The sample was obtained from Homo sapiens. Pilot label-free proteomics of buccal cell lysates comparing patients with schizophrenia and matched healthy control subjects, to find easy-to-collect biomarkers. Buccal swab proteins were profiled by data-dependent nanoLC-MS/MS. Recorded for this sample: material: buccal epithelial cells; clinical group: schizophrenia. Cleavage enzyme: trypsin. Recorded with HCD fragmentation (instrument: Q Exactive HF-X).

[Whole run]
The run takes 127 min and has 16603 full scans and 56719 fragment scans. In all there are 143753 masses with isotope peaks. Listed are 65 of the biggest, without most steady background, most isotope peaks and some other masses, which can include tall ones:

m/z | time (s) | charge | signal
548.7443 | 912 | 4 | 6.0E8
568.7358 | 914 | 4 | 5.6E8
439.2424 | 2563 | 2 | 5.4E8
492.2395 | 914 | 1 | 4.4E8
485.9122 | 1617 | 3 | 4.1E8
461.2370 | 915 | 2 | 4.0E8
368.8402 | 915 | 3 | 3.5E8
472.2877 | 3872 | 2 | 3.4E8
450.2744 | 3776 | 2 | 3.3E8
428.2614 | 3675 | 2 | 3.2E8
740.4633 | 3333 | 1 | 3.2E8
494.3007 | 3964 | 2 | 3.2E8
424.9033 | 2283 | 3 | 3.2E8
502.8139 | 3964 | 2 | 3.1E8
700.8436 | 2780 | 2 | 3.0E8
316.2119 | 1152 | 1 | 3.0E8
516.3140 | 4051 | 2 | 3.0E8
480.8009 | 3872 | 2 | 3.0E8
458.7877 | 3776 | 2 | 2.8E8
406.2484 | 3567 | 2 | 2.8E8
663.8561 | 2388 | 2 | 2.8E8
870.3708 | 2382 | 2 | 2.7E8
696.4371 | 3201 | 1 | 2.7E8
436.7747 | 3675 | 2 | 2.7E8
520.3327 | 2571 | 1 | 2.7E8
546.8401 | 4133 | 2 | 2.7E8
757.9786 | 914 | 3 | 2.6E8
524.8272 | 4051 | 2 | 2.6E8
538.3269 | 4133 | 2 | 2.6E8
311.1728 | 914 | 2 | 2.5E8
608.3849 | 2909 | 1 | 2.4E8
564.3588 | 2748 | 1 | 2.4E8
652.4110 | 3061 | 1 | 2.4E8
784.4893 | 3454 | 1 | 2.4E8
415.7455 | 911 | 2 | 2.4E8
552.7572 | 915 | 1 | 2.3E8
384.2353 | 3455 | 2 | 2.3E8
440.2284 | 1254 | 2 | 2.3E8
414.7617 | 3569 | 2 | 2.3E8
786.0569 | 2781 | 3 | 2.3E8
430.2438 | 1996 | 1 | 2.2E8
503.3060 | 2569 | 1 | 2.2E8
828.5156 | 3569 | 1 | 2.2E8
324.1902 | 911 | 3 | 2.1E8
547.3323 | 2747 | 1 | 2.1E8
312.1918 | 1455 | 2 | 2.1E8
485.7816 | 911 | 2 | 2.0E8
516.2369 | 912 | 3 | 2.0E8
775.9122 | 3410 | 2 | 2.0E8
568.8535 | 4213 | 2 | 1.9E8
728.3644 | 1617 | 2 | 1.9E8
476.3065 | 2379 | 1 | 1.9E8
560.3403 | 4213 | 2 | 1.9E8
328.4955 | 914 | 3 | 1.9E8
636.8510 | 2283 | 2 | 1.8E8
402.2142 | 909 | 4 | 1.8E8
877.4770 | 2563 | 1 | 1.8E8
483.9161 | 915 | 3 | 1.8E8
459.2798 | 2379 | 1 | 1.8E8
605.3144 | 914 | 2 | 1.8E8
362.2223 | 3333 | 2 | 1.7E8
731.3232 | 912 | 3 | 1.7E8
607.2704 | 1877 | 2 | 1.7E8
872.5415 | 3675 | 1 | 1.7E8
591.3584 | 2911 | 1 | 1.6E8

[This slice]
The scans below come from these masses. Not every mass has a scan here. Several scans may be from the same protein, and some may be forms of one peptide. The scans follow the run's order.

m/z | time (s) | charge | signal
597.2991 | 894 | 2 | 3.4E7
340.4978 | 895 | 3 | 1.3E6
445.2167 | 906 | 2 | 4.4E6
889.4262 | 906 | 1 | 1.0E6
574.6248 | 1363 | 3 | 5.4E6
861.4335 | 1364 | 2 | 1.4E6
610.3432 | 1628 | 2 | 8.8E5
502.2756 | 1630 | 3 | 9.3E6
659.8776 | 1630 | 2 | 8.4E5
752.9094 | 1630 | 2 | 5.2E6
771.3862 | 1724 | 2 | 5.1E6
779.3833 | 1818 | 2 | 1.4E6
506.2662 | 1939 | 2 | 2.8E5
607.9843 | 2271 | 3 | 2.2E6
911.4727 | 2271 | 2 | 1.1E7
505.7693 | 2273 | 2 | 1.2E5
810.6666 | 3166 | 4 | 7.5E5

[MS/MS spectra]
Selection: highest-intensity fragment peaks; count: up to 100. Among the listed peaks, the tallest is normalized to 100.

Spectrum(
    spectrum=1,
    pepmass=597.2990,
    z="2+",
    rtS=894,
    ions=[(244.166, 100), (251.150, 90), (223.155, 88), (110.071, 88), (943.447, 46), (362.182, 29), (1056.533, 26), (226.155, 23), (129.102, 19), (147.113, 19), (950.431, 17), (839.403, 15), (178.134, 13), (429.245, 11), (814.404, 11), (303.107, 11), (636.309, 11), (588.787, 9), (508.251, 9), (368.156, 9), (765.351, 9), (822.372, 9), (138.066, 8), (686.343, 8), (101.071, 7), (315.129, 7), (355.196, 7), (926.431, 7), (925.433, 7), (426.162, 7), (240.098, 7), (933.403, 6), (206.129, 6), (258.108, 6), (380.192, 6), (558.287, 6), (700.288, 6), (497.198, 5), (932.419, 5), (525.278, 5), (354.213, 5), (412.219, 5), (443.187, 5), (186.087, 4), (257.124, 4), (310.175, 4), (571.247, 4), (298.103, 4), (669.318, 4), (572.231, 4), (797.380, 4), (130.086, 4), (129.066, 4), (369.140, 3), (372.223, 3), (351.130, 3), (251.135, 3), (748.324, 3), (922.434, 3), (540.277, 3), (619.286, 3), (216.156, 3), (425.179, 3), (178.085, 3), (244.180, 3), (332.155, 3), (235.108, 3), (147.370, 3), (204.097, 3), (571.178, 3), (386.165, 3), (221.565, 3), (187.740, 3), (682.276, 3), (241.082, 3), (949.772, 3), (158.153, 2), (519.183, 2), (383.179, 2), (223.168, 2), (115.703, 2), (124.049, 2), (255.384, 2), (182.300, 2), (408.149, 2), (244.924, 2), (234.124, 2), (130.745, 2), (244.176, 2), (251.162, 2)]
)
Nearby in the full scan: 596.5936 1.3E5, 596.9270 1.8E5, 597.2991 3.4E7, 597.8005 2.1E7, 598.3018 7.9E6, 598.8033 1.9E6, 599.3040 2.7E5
ID: HLEQQEGQPK
Reliability: 99%
Assigned peaks:
  101.071 immonium Q
  110.071 immonium H
  129.102 y1-H2O+
  130.086 y1-NH3+
  147.113 y1+
  186.087 internal GQ
  223.155 a2+
  226.155 y2-H2O+
  240.098 internal EQ-H2O
  244.166 y2+
  251.150 b2+
  257.124 internal QQ
  258.108 internal EQ
  315.129 internal QEG
  354.213 y3-H2O+
  355.196 y3-NH3+
  362.182 b3-H2O+
  368.156 internal EQQ-H2O
  372.223 y3+
  380.192 b3+
  383.179 b6++
  386.165 internal EQQ
  412.219 y4-NH3+
  429.245 y4+
  443.187 internal QQEG
  508.251 b4+
  540.277 y5-H2O+
  558.287 y5+
  588.787 p-NH3++
  619.286 b5-NH3+
  636.309 b5+
  669.318 y6-NH3+
  686.343 y6+
  748.324 b6-NH3+
  765.351 b6+
  797.380 y7-NH3+
  814.404 y7+
  822.372 b7+
  922.434 a8+
  925.433 y8-H2O+
  926.431 y8-H2O+ iso1
  932.419 b8-H2O+
  933.403 b8-NH3+
  943.447 y8+
  950.431 b8+
  1056.533 y9+

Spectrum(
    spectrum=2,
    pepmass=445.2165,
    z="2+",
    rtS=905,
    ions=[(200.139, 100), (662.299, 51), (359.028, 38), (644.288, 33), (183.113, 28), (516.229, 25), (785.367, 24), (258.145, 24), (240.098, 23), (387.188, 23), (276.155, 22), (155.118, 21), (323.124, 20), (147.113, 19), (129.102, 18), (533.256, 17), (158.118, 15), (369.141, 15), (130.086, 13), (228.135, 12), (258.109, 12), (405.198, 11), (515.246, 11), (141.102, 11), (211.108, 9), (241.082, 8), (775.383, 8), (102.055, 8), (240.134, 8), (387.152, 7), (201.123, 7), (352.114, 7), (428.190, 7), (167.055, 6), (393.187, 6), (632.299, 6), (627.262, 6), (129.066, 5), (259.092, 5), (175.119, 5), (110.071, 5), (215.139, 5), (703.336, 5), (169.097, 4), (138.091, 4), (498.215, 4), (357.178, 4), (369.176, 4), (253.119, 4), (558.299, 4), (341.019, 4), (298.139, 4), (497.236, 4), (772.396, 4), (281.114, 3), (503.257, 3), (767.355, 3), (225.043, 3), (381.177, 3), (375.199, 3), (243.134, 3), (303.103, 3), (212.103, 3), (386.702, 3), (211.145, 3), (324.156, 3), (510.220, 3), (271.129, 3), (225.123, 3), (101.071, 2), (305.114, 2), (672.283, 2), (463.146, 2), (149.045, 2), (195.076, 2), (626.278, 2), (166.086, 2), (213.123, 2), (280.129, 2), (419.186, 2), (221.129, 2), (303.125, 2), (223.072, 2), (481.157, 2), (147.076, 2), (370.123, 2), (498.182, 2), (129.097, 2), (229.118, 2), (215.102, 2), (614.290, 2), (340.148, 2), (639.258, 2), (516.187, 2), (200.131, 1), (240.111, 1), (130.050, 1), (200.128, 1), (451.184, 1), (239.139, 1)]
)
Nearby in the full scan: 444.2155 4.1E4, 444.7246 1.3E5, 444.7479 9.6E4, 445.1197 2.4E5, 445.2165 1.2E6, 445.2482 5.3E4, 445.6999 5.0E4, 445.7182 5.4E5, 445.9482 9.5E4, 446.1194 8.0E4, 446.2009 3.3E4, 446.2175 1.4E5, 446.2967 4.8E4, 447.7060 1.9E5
ID: NLEQEEK
Reliability: 99%
Assigned peaks:
  101.071 immonium Q
  102.055 immonium E
  129.102 y1-H2O+
  130.086 y1-NH3+
  147.113 y1+
  200.139 a2+
  211.108 b2-NH3+
  215.139 internal LE-CO
  225.123 internal LE-H2O
  228.135 b2+
  240.098 internal EQ-H2O
  241.082 internal EE-H2O
  243.134 internal LE
  258.109 internal EQ
  258.145 y2-H2O+
  259.092 internal EE
  276.155 y2+
  340.148 b3-NH3+
  357.178 b3+
  369.141 internal EQE-H2O
  387.152 internal EQE
  387.188 y3-H2O+
  405.198 y3+
  515.246 y4-H2O+
  516.229 y4-NH3+
  533.256 y4+
  644.288 y5-H2O+
  662.299 y5+
  775.383 y6+

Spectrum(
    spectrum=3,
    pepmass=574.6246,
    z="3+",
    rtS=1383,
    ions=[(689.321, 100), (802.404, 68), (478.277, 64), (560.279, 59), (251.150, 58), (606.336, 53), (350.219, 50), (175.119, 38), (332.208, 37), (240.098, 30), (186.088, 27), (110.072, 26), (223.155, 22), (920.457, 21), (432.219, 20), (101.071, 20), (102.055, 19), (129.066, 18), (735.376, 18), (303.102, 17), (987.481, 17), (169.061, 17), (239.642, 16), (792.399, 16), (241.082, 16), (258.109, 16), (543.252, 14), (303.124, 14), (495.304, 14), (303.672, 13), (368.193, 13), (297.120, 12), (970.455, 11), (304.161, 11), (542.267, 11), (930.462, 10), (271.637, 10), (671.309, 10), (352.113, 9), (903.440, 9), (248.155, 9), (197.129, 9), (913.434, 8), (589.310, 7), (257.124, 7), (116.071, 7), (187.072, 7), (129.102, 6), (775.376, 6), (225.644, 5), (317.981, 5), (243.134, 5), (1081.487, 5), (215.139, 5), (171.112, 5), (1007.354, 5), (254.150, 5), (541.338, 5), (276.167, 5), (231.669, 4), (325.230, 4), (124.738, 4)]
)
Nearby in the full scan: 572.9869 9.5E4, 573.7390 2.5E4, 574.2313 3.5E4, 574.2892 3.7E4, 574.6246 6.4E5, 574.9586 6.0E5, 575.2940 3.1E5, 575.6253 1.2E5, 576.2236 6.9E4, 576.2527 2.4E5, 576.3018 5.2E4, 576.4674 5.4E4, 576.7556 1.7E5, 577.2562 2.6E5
ID: HLVQQEGQLEQQER
Reliability: 99%
Assigned peaks:
  101.071 immonium Q
  102.055 immonium E
  110.072 immonium H
  169.061 internal EG-H2O
  175.119 y1+
  186.088 internal GQ
  187.072 internal EG
  215.139 internal LE-CO
  223.155 a2+
  239.642 b4++
  240.098 internal QE-H2O
  243.134 internal LE
  251.150 b2+
  257.124 internal QQ
  258.109 internal QE
  271.637 y4-H2O++
  303.672 b5++
  304.161 y2+
  332.208 b3-H2O+
  350.219 b3+
  368.193 b6++
  432.219 y3+
  478.277 b4+
  542.267 y4-H2O+
  543.252 y4-NH3+
  560.279 y4+
  589.310 b5-NH3+
  606.336 b5+
  671.309 y5-H2O+
  689.321 y5+
  735.376 b6+
  775.376 b7-NH3+
  792.399 b7+
  802.404 y6+
  913.434 y7-NH3+
  920.457 b8+
  930.462 y7+
  970.455 y8-NH3+
  987.481 y8+

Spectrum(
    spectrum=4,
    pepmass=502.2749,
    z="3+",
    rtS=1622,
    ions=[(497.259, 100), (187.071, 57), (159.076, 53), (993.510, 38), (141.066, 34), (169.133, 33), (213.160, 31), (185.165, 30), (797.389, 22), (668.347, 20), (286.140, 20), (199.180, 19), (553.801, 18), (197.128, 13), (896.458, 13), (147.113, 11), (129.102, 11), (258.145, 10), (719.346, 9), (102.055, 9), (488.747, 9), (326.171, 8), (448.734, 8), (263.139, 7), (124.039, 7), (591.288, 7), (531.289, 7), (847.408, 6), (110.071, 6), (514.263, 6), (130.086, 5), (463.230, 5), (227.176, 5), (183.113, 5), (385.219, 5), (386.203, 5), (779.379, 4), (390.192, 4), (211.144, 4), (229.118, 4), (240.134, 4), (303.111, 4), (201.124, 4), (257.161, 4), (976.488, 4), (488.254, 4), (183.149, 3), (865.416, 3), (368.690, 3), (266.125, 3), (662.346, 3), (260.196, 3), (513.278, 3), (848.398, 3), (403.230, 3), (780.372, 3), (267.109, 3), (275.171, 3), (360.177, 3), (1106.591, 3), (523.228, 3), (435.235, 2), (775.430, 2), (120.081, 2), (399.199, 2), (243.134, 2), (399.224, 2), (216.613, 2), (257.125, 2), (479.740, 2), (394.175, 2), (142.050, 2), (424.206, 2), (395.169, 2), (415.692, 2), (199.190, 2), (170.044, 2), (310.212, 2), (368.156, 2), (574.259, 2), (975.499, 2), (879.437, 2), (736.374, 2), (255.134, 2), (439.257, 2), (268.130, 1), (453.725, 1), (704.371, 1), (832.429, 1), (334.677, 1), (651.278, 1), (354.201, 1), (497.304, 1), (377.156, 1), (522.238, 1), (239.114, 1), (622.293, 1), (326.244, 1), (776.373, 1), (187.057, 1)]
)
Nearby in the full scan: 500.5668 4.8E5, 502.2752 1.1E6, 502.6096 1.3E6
ID: GEVLLPVEHQQQK
Reliability: 99%
Assigned peaks:
  102.055 immonium E
  110.071 immonium H
  129.102 y1-H2O+
  130.086 y1-NH3+
  147.113 y1+
  159.076 a2+
  169.133 internal PV-CO
  183.149 internal LP-CO
  185.165 internal VL-CO
  187.071 b2+
  197.128 internal PV
  199.180 internal LL-CO
  201.124 internal EV-CO
  211.144 internal LP
  213.160 internal VL
  227.176 internal LL
  229.118 internal EV
  239.114 internal EH-CO
  257.125 internal QQ
  257.161 y2-H2O+
  258.145 a3+
  266.125 internal HQ
  267.109 internal EH
  268.130 b3-H2O+
  275.171 y2+
  286.140 b3+
  310.212 internal LPV
  326.171 internal PVE
  326.244 internal VLL
  334.677 y5++
  377.156 internal EHQ-H2O
  385.219 y3-H2O+
  386.203 y3-NH3+
  390.192 y6-H2O++
  395.169 internal EHQ
  399.199 y6++
  399.224 b4+
  403.230 y3+
  439.257 internal LPVE
  448.734 y7++
  463.230 internal PVEH
  488.254 y8-H2O++
  488.747 y8-NH3++
  497.259 y8++
  513.278 y4-H2O+
  514.263 y4-NH3+
  522.238 internal HQQQ
  523.228 internal EHQQ
  531.289 y4+
  553.801 y9++
  591.288 internal PVEHQ
  668.347 y5+
  719.346 internal PVEHQQ
  779.379 y6-H2O+
  797.389 y6+
  879.437 y7-NH3+
  896.458 y7+
  975.499 y8-H2O+
  976.488 y8-NH3+
  993.510 y8+
  1106.591 y9+

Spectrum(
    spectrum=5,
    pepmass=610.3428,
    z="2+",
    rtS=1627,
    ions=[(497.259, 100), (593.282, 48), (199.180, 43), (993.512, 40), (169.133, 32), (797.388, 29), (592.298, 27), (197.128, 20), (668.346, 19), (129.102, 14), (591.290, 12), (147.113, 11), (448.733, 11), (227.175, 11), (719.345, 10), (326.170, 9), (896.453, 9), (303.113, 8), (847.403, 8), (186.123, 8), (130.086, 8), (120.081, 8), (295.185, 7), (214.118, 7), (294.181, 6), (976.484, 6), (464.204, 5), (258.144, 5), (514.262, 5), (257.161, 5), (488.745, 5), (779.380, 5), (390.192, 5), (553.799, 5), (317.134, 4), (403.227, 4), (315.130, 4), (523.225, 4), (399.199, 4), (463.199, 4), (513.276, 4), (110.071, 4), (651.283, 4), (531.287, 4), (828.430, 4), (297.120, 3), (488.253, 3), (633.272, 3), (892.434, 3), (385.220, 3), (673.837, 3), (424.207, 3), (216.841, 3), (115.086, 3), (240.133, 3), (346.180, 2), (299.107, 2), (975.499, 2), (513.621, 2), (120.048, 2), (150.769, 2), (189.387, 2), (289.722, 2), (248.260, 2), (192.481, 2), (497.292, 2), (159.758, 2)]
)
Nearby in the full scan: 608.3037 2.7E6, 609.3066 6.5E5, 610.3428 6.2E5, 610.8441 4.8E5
Compared with scan 4, the neutral mass is about 285.13 Da lighter. The two peak together, so the shorter may have broken off the longer in the ion source. Shared peaks include that scan's y5+, y6+, y6++, y7+, y7++, y8+, y8++ and y9++.
ID: LLPVEHQQQK
Reliability: 99%
Assigned peaks:
  110.071 immonium H
  129.102 y1-H2O+
  130.086 y1-NH3+
  147.113 y1+
  169.133 internal PV-CO
  197.128 internal PV
  199.180 a2+
  227.175 b2+
  257.161 y2-H2O+
  258.144 y2-NH3+
  326.170 internal PVE
  385.220 y3-H2O+
  390.192 y6-H2O++
  399.199 y6++
  403.227 y3+
  448.733 y7++
  488.253 y8-H2O++
  488.745 y8-NH3++
  497.259 y8++
  513.276 y4-H2O+
  514.262 y4-NH3+
  523.225 internal EHQQ
  531.287 y4+
  553.799 y9++
  591.290 internal PVEHQ
  668.346 y5+
  719.345 internal PVEHQQ
  779.380 y6-H2O+
  797.388 y6+
  896.453 y7+
  975.499 y8-H2O+
  976.484 y8-NH3+
  993.512 y8+

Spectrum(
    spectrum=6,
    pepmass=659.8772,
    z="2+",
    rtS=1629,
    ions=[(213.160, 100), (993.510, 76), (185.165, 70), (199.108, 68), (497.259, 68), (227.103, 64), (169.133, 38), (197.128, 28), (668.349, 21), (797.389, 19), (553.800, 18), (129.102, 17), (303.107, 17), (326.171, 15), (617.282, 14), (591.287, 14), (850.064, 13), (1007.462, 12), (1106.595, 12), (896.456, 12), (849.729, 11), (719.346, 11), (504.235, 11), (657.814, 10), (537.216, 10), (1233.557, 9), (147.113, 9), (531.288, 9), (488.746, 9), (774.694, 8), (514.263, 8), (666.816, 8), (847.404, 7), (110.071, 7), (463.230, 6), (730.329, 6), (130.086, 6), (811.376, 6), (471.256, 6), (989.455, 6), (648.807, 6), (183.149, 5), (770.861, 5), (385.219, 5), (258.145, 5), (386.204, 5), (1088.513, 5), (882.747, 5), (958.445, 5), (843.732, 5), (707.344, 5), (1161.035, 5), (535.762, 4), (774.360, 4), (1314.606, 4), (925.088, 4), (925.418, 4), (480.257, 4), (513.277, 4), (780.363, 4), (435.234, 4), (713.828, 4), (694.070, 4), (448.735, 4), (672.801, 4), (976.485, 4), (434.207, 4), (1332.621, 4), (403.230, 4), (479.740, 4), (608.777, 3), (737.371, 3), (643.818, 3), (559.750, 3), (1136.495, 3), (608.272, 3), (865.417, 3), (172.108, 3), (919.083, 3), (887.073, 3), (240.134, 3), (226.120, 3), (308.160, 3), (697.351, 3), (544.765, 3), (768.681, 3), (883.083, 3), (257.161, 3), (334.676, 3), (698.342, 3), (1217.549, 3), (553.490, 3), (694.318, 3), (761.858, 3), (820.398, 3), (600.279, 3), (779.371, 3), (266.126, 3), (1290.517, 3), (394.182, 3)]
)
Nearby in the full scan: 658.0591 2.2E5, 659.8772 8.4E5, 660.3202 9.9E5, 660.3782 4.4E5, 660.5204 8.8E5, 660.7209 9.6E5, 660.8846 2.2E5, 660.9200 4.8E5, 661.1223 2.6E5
Against scan 5, the neutral mass is about 99.07 Da heavier. The two peak together, so the shorter may have broken off the longer in the ion source. Shared peaks include scan 5's y4+, y5+, y6+, y7+, y7++, y8+, y8++ and y9++.
ID: VLLPVEHQQQK
Reliability: 99%
Assigned peaks:
  110.071 immonium H
  129.102 y1-H2O+
  130.086 y1-NH3+
  147.113 y1+
  169.133 internal PV-CO
  185.165 a2+
  197.128 internal PV
  213.160 b2+
  257.161 y2-H2O+
  258.145 y2-NH3+
  266.126 internal HQ
  308.160 internal PVE-H2O
  326.171 internal PVE
  334.676 y5++
  385.219 y3-H2O+
  386.204 y3-NH3+
  394.182 internal HQQ
  403.230 y3+
  448.735 y7++
  463.230 internal PVEH
  488.746 y8-NH3++
  497.259 y8++
  513.277 y4-H2O+
  514.263 y4-NH3+
  531.288 y4+
  553.800 y9++
  591.287 internal PVEHQ
  668.349 y5+
  719.346 internal PVEHQQ
  780.363 y6-NH3+
  797.389 y6+
  896.456 y7+
  976.485 y8-NH3+
  993.510 y8+
  1106.595 y9+

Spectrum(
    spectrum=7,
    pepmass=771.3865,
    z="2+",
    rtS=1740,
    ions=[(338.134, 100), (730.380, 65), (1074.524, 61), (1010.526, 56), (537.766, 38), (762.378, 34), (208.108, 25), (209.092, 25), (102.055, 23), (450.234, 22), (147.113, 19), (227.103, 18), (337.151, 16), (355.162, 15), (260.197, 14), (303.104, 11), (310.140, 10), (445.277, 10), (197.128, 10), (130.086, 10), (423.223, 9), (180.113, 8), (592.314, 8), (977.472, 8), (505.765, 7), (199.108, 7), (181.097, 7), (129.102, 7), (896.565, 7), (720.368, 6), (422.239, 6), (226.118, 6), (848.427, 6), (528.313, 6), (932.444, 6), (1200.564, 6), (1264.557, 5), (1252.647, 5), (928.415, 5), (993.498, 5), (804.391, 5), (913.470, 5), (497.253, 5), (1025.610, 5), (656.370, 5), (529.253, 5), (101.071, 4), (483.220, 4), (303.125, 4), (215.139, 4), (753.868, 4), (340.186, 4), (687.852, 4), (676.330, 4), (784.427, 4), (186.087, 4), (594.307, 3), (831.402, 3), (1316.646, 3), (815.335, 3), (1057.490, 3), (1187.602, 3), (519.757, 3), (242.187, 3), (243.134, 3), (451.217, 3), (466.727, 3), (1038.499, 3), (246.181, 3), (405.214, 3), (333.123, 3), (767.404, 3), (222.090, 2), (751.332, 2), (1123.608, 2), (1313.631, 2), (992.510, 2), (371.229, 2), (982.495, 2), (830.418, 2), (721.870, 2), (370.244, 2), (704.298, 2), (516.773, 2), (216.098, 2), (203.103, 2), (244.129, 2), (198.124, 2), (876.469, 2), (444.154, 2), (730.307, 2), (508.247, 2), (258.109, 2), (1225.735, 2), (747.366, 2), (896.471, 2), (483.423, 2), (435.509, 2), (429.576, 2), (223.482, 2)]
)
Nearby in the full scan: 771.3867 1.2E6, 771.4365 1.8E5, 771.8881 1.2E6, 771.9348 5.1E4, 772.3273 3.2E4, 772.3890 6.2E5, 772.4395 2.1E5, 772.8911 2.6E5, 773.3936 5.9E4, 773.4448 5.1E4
ID: QPELPEQQM(+15.99)GQLK
Reliability: 99%
Assigned peaks:
  101.071 a1+
  102.055 immonium E
  129.102 y1-H2O+
  130.086 y1-NH3+
  147.113 y1+
  186.087 internal GQ
  198.124 a2+
  199.108 internal PE-CO
  208.108 b2-H2O+
  209.092 b2-NH3+
  215.139 internal EL-CO
  226.118 b2+
  227.103 internal PE
  242.187 y2-H2O+
  243.134 internal EL
  258.109 internal EQ
  260.197 y2+
  333.123 internal QM(+15.99)G
  337.151 b3-H2O+
  338.134 b3-NH3+
  340.186 internal PEL
  355.162 b3+
  370.244 y3-H2O+
  371.229 y3-NH3+
  445.277 y4+
  450.234 b4-H2O+
  451.217 b4-NH3+
  483.220 internal PEQQ
  505.765 y9-CH4SO++
  528.313 y5-CH4SO+
  529.253 y9-NH3++
  537.766 y9++
  592.314 y5+
  594.307 y10++
  656.370 y6-CH4SO+
  676.330 b6-H2O+
  720.368 y6+
  762.378 p-H2O++
  784.427 y7-CH4SO+
  804.391 b7-H2O+
  831.402 y7-NH3+
  848.427 y7+
  913.470 y8-CH4SO+
  932.444 b8-H2O+
  977.472 y8+
  1010.526 y9-CH4SO+
  1057.490 y9-NH3+
  1074.524 y9+
  1123.608 y10-CH4SO+
  1187.602 y10+
  1252.647 y11-CH4SO+
  1264.557 b11-H2O+
  1316.646 y11+

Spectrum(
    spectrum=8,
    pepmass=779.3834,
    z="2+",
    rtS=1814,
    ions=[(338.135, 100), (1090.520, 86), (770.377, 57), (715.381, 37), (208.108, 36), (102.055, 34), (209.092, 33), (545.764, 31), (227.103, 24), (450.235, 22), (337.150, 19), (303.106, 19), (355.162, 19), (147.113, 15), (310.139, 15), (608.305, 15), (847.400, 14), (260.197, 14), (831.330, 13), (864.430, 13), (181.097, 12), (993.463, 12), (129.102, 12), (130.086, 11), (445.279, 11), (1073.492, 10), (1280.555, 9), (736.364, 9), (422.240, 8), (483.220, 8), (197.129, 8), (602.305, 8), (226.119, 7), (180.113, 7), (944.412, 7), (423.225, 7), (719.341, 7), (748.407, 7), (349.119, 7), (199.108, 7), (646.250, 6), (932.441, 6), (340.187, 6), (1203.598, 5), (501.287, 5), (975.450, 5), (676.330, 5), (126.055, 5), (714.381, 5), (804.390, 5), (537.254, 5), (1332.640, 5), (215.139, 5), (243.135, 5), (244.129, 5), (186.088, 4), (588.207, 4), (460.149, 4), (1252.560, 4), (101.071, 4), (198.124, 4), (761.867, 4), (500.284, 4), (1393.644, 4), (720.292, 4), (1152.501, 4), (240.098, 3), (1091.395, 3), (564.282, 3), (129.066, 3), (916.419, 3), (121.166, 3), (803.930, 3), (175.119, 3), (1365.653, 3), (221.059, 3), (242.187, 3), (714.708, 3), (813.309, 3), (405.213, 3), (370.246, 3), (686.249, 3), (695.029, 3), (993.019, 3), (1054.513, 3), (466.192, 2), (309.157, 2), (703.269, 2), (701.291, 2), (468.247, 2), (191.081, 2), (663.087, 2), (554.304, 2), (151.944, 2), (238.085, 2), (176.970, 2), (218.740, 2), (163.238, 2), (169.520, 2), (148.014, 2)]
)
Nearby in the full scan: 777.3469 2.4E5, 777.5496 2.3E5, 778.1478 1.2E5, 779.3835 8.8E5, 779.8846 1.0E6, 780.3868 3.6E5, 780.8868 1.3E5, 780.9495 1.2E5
Compared with scan 7, the neutral mass is about 15.99 Da heavier. Recurring here: that scan's b2+, b3+, y1+, y2+ and y4+. Shifted by that mass: that scan's y5+ to 608.305, y6+ to 736.364, y7+ to 864.430, y8+ to 993.463, y9+ to 1090.520.
ID: QPELPEQQM(+31.99)GQLK
Reliability: 90%
Assigned peaks:
  101.071 a1+
  102.055 immonium E
  129.102 y1-H2O+
  130.086 y1-NH3+
  147.113 y1+
  186.088 internal GQ
  198.124 a2+
  199.108 internal PE-CO
  208.108 b2-H2O+
  209.092 b2-NH3+
  215.139 internal EL-CO
  221.059 internal M(+31.99)G
  226.119 b2+
  227.103 internal PE
  242.187 y2-H2O+
  243.135 internal EL
  260.197 y2+
  337.150 b3-H2O+
  338.135 b3-NH3+
  340.187 internal PEL
  349.119 internal QM(+31.99)G
  355.162 b3+
  370.246 y3-H2O+
  445.279 y4+
  450.235 b4-H2O+
  468.247 b4+
  483.220 internal PEQQ
  537.254 y9-NH3++
  545.764 y9++
  602.305 y10++
  608.305 y5+
  646.250 internal PEQQM(+31.99)
  676.330 b6-H2O+
  703.269 internal PEQQM(+31.99)G
  719.341 y6-NH3+
  736.364 y6+
  770.377 p-H2O++
  804.390 b7-H2O+
  847.400 y7-NH3+
  864.430 y7+
  932.441 b8-H2O+
  975.450 y8-H2O+
  993.463 y8+
  1073.492 y9-NH3+
  1090.520 y9+
  1152.501 b10-H2O+
  1203.598 y10+
  1280.555 b11-H2O+
  1332.640 y11+
  1393.644 b12-H2O+

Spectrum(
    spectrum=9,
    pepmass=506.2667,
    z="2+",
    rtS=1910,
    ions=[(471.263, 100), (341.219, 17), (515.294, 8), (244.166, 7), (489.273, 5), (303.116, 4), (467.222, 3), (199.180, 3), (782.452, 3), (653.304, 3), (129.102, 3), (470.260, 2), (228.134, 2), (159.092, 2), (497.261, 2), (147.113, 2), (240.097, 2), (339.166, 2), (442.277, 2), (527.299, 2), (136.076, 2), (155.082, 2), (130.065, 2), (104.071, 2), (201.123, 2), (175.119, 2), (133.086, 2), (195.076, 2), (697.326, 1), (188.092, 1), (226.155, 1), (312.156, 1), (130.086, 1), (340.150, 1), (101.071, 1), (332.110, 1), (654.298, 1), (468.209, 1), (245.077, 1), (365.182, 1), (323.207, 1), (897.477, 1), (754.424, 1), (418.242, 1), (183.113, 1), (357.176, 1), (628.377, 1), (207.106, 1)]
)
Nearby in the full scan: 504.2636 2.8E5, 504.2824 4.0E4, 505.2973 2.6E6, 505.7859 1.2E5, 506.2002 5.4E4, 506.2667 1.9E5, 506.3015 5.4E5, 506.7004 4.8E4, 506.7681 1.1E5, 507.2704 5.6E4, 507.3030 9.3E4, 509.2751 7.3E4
ID: QEVQWPPK
Reliability: 99%
Assigned peaks:
  101.071 a1+
  129.102 y1-H2O+
  130.086 y1-NH3+
  147.113 y1+
  159.092 immonium W
  226.155 y2-H2O+
  240.097 b2-H2O+
  244.166 y2+
  323.207 y3-H2O+
  339.166 b3-H2O+
  340.150 b3-NH3+
  341.219 y3+
  357.176 b3+
  467.222 b4-H2O+
  468.209 b4-NH3+
  497.261 p-H2O++
  527.299 y4+
  653.304 b5-H2O+
  754.424 y6+

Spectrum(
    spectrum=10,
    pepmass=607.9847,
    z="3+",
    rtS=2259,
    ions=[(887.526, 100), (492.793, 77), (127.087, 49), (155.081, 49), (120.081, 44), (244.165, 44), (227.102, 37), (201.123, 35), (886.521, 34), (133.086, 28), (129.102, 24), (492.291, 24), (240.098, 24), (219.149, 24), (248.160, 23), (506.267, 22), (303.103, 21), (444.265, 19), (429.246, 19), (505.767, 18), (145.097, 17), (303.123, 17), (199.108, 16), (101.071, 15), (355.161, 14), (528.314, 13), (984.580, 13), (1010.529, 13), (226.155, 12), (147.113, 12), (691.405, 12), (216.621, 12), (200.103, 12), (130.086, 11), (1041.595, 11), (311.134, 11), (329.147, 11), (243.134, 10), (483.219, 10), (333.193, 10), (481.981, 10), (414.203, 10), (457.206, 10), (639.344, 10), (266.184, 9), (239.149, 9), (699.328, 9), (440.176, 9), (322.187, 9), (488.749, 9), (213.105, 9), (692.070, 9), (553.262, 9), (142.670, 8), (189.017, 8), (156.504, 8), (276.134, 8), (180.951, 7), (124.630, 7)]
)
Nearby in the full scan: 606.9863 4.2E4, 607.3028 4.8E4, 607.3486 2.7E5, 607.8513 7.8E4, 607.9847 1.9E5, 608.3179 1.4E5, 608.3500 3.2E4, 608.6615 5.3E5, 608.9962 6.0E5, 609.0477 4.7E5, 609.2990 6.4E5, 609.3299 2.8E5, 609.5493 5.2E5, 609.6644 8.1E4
ID: QEAQLELPEQQVGQPK
Reliability: 99%
Assigned peaks:
  101.071 a1+
  129.102 y1-H2O+
  130.086 y1-NH3+
  147.113 y1+
  226.155 y2-H2O+
  240.098 b2-H2O+
  244.165 y2+
  311.134 b3-H2O+
  329.147 b3+
  355.161 internal PEQ
  429.246 y4+
  440.176 b4-NH3+
  457.206 b4+
  483.219 internal PEQQ
  505.767 y9++
  506.267 y9++ iso1
  528.314 y5+
  553.262 b5-NH3+
  639.344 y6-NH3+
  699.328 b6+
  1010.529 y9+

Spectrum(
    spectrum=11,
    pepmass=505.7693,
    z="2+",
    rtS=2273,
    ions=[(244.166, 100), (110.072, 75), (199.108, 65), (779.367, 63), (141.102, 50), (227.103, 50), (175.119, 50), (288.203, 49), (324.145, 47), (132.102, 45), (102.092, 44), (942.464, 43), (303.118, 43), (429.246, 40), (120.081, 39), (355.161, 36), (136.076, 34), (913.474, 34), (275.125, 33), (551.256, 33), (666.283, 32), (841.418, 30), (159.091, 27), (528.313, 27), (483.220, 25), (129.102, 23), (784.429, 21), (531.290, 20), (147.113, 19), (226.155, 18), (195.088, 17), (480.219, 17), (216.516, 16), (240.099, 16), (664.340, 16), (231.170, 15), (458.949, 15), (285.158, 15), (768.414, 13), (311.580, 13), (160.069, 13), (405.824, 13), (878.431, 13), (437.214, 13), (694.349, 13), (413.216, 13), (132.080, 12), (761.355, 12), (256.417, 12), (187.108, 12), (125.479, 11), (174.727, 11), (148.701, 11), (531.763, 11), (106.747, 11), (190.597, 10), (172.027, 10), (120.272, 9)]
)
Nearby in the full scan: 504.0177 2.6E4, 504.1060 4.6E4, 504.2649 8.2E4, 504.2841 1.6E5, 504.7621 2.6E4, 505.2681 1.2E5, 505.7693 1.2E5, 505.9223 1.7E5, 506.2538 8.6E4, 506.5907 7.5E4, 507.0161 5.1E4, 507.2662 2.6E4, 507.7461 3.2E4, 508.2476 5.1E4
Compared with scan 10, the neutral mass is about 811.41 Da lighter. Shared peaks include that scan's y1+, y2+, y4+ and y5+.
ID: PEQQVGQPK
Reliability: 99%
Assigned peaks:
  129.102 y1-H2O+
  147.113 y1+
  199.108 a2+
  226.155 y2-H2O+
  227.103 b2+
  244.166 y2+
  285.158 internal QVG
  355.161 b3+
  413.216 internal QQVG
  429.246 y4+
  483.220 b4+
  528.313 y5+
  784.429 y7+
  913.474 y8+

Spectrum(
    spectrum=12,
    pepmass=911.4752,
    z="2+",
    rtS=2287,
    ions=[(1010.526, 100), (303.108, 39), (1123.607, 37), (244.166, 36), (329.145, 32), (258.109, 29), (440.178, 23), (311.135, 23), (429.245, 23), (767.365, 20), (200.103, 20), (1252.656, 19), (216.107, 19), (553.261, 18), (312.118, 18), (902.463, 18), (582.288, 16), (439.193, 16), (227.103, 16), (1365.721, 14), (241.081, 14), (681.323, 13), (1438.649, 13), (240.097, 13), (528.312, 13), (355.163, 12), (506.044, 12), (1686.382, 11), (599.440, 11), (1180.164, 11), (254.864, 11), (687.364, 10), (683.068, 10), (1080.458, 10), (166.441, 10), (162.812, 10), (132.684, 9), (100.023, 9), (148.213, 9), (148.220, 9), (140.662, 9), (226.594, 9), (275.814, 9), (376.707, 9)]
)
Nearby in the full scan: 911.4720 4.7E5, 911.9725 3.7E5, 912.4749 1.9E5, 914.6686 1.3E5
The same neutral mass as scan 10, at another charge and at about the same time. Recurring here: scan 10's b3+, y2+, y4+, y5+ and y9+.
ID: QEAQLELPEQQVGQPK
Reliability: 99%
Assigned peaks:
  200.103 internal AQ
  227.103 internal PE
  240.097 b2-H2O+
  241.081 b2-NH3+
  244.166 y2+
  258.109 b2+
  311.135 b3-H2O+
  312.118 b3-NH3+
  329.145 b3+
  355.163 internal PEQ
  429.245 y4+
  439.193 b4-H2O+
  440.178 b4-NH3+
  528.312 y5+
  553.261 b5-NH3+
  582.288 internal PEQQV
  681.323 b6-H2O+
  902.463 p-H2O++
  1010.526 y9+
  1123.607 y10+
  1252.656 y11+
  1365.721 y12+

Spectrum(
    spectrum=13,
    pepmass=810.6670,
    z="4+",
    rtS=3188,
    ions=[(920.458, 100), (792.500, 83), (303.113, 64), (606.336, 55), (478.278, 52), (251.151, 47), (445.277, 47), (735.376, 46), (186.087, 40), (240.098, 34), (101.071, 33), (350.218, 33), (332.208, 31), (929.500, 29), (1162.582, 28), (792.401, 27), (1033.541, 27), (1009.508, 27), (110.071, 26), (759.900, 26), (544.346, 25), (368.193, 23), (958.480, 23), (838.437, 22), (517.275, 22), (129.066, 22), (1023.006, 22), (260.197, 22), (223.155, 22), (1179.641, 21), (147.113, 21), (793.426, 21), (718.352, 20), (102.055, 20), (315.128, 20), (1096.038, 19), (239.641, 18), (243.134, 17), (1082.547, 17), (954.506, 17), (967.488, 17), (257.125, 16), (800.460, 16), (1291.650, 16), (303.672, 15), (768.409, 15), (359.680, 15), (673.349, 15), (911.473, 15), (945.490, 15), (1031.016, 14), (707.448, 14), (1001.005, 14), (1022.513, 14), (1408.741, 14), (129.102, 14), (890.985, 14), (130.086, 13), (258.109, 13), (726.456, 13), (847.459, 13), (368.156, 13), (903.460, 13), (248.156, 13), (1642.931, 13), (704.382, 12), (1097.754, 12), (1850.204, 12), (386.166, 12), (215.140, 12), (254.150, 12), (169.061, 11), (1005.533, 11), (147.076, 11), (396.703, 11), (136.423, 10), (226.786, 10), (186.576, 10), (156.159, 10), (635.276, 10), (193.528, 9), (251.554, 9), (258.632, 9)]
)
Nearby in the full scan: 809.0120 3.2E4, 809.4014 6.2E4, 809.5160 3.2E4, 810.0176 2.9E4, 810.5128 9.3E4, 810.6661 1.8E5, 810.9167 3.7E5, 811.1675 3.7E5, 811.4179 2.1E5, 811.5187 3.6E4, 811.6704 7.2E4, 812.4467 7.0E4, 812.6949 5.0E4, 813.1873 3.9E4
Against scan 3, the neutral mass is about 1517.79 Da heavier. The peaks in common include that scan's b4+, b4++, b5+, b5++, b6+, b6++, b7+ and b8+.
ID: HLVQQEGQLEQQERQ(+0.98)VEHLEQQVGQLK
Reliability: 70%
Competing matches: HLVQQEGQLEQQ(+0.98)ERQVEHLEQQVGQLK [10%]; HLVQQEGQLEQ(+0.98)QERQVEHLEQQVGQLK [5%]
Assigned peaks for the leading candidate:
  101.071 immonium Q
  102.055 immonium E
  110.071 immonium H
  129.102 y1-H2O+
  130.086 y1-NH3+
  147.113 y1+
  186.087 internal GQ
  215.140 internal LE-CO
  223.155 a2+
  239.641 b4++
  240.098 internal QE-H2O
  243.134 internal LE
  251.151 b2+
  257.125 internal QQ
  258.109 internal QE
  260.197 y2+
  303.672 b5++
  315.128 internal QEG
  332.208 b3-H2O+
  350.218 b3+
  359.680 b6-NH3++
  368.156 internal QQE-H2O
  368.193 b6++
  386.166 internal QQE
  396.703 b7++
  445.277 y4+
  478.278 b4+
  517.275 b9++
  544.346 y5+
  606.336 b5+
  704.382 y12++
  718.352 b6-NH3+
  735.376 b6+
  759.900 y13-H2O++
  792.401 b7+
  800.460 y7+
  838.437 y14-NH3++
  911.473 y15++
  920.458 b8+
  929.500 y8+
  1031.016 b17++
  1033.541 b9+
  1162.582 b10+
  1179.641 y10+
  1291.650 y11-NH3+

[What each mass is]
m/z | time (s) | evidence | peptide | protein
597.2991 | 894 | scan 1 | HLEQQEGQPK | IVL
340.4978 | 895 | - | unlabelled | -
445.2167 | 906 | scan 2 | NLEQEEK | IVL
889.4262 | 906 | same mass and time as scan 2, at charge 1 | NLEQEEK | IVL
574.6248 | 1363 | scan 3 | HLVQQEGQLEQQER | IVL
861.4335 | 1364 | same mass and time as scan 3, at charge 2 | HLVQQEGQLEQQER | IVL
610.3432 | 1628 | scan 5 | LLPVEHQQQK | IVL
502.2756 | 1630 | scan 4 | GEVLLPVEHQQQK | IVL
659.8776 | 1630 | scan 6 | VLLPVEHQQQK | IVL
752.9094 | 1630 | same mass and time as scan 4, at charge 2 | GEVLLPVEHQQQK | IVL
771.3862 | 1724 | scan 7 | QPELPEQQM(+15.99)GQLK | IVL
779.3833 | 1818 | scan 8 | QPELPEQQM(+31.99)GQLK | IVL
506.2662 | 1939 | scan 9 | QEVQWPPK | IVL
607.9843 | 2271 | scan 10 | QEAQLELPEQQVGQPK | IVL
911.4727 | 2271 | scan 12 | QEAQLELPEQQVGQPK | IVL
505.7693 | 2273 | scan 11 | PEQQVGQPK | IVL
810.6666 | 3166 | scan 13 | HLVQQEGQLEQQERQ(+0.98)VEHLEQQVGQLK (uncertain) | IVL

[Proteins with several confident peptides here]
- Scans 1, 2, 3, 4, 5, 6, 7, 8, 9, 10, 11, 12 and 13: 11 peptides of Involucrin (IVL, P07476). These scans cover residues 302-324, 405-431, 453-468, 486-501 and 563-583 of its 585 residues.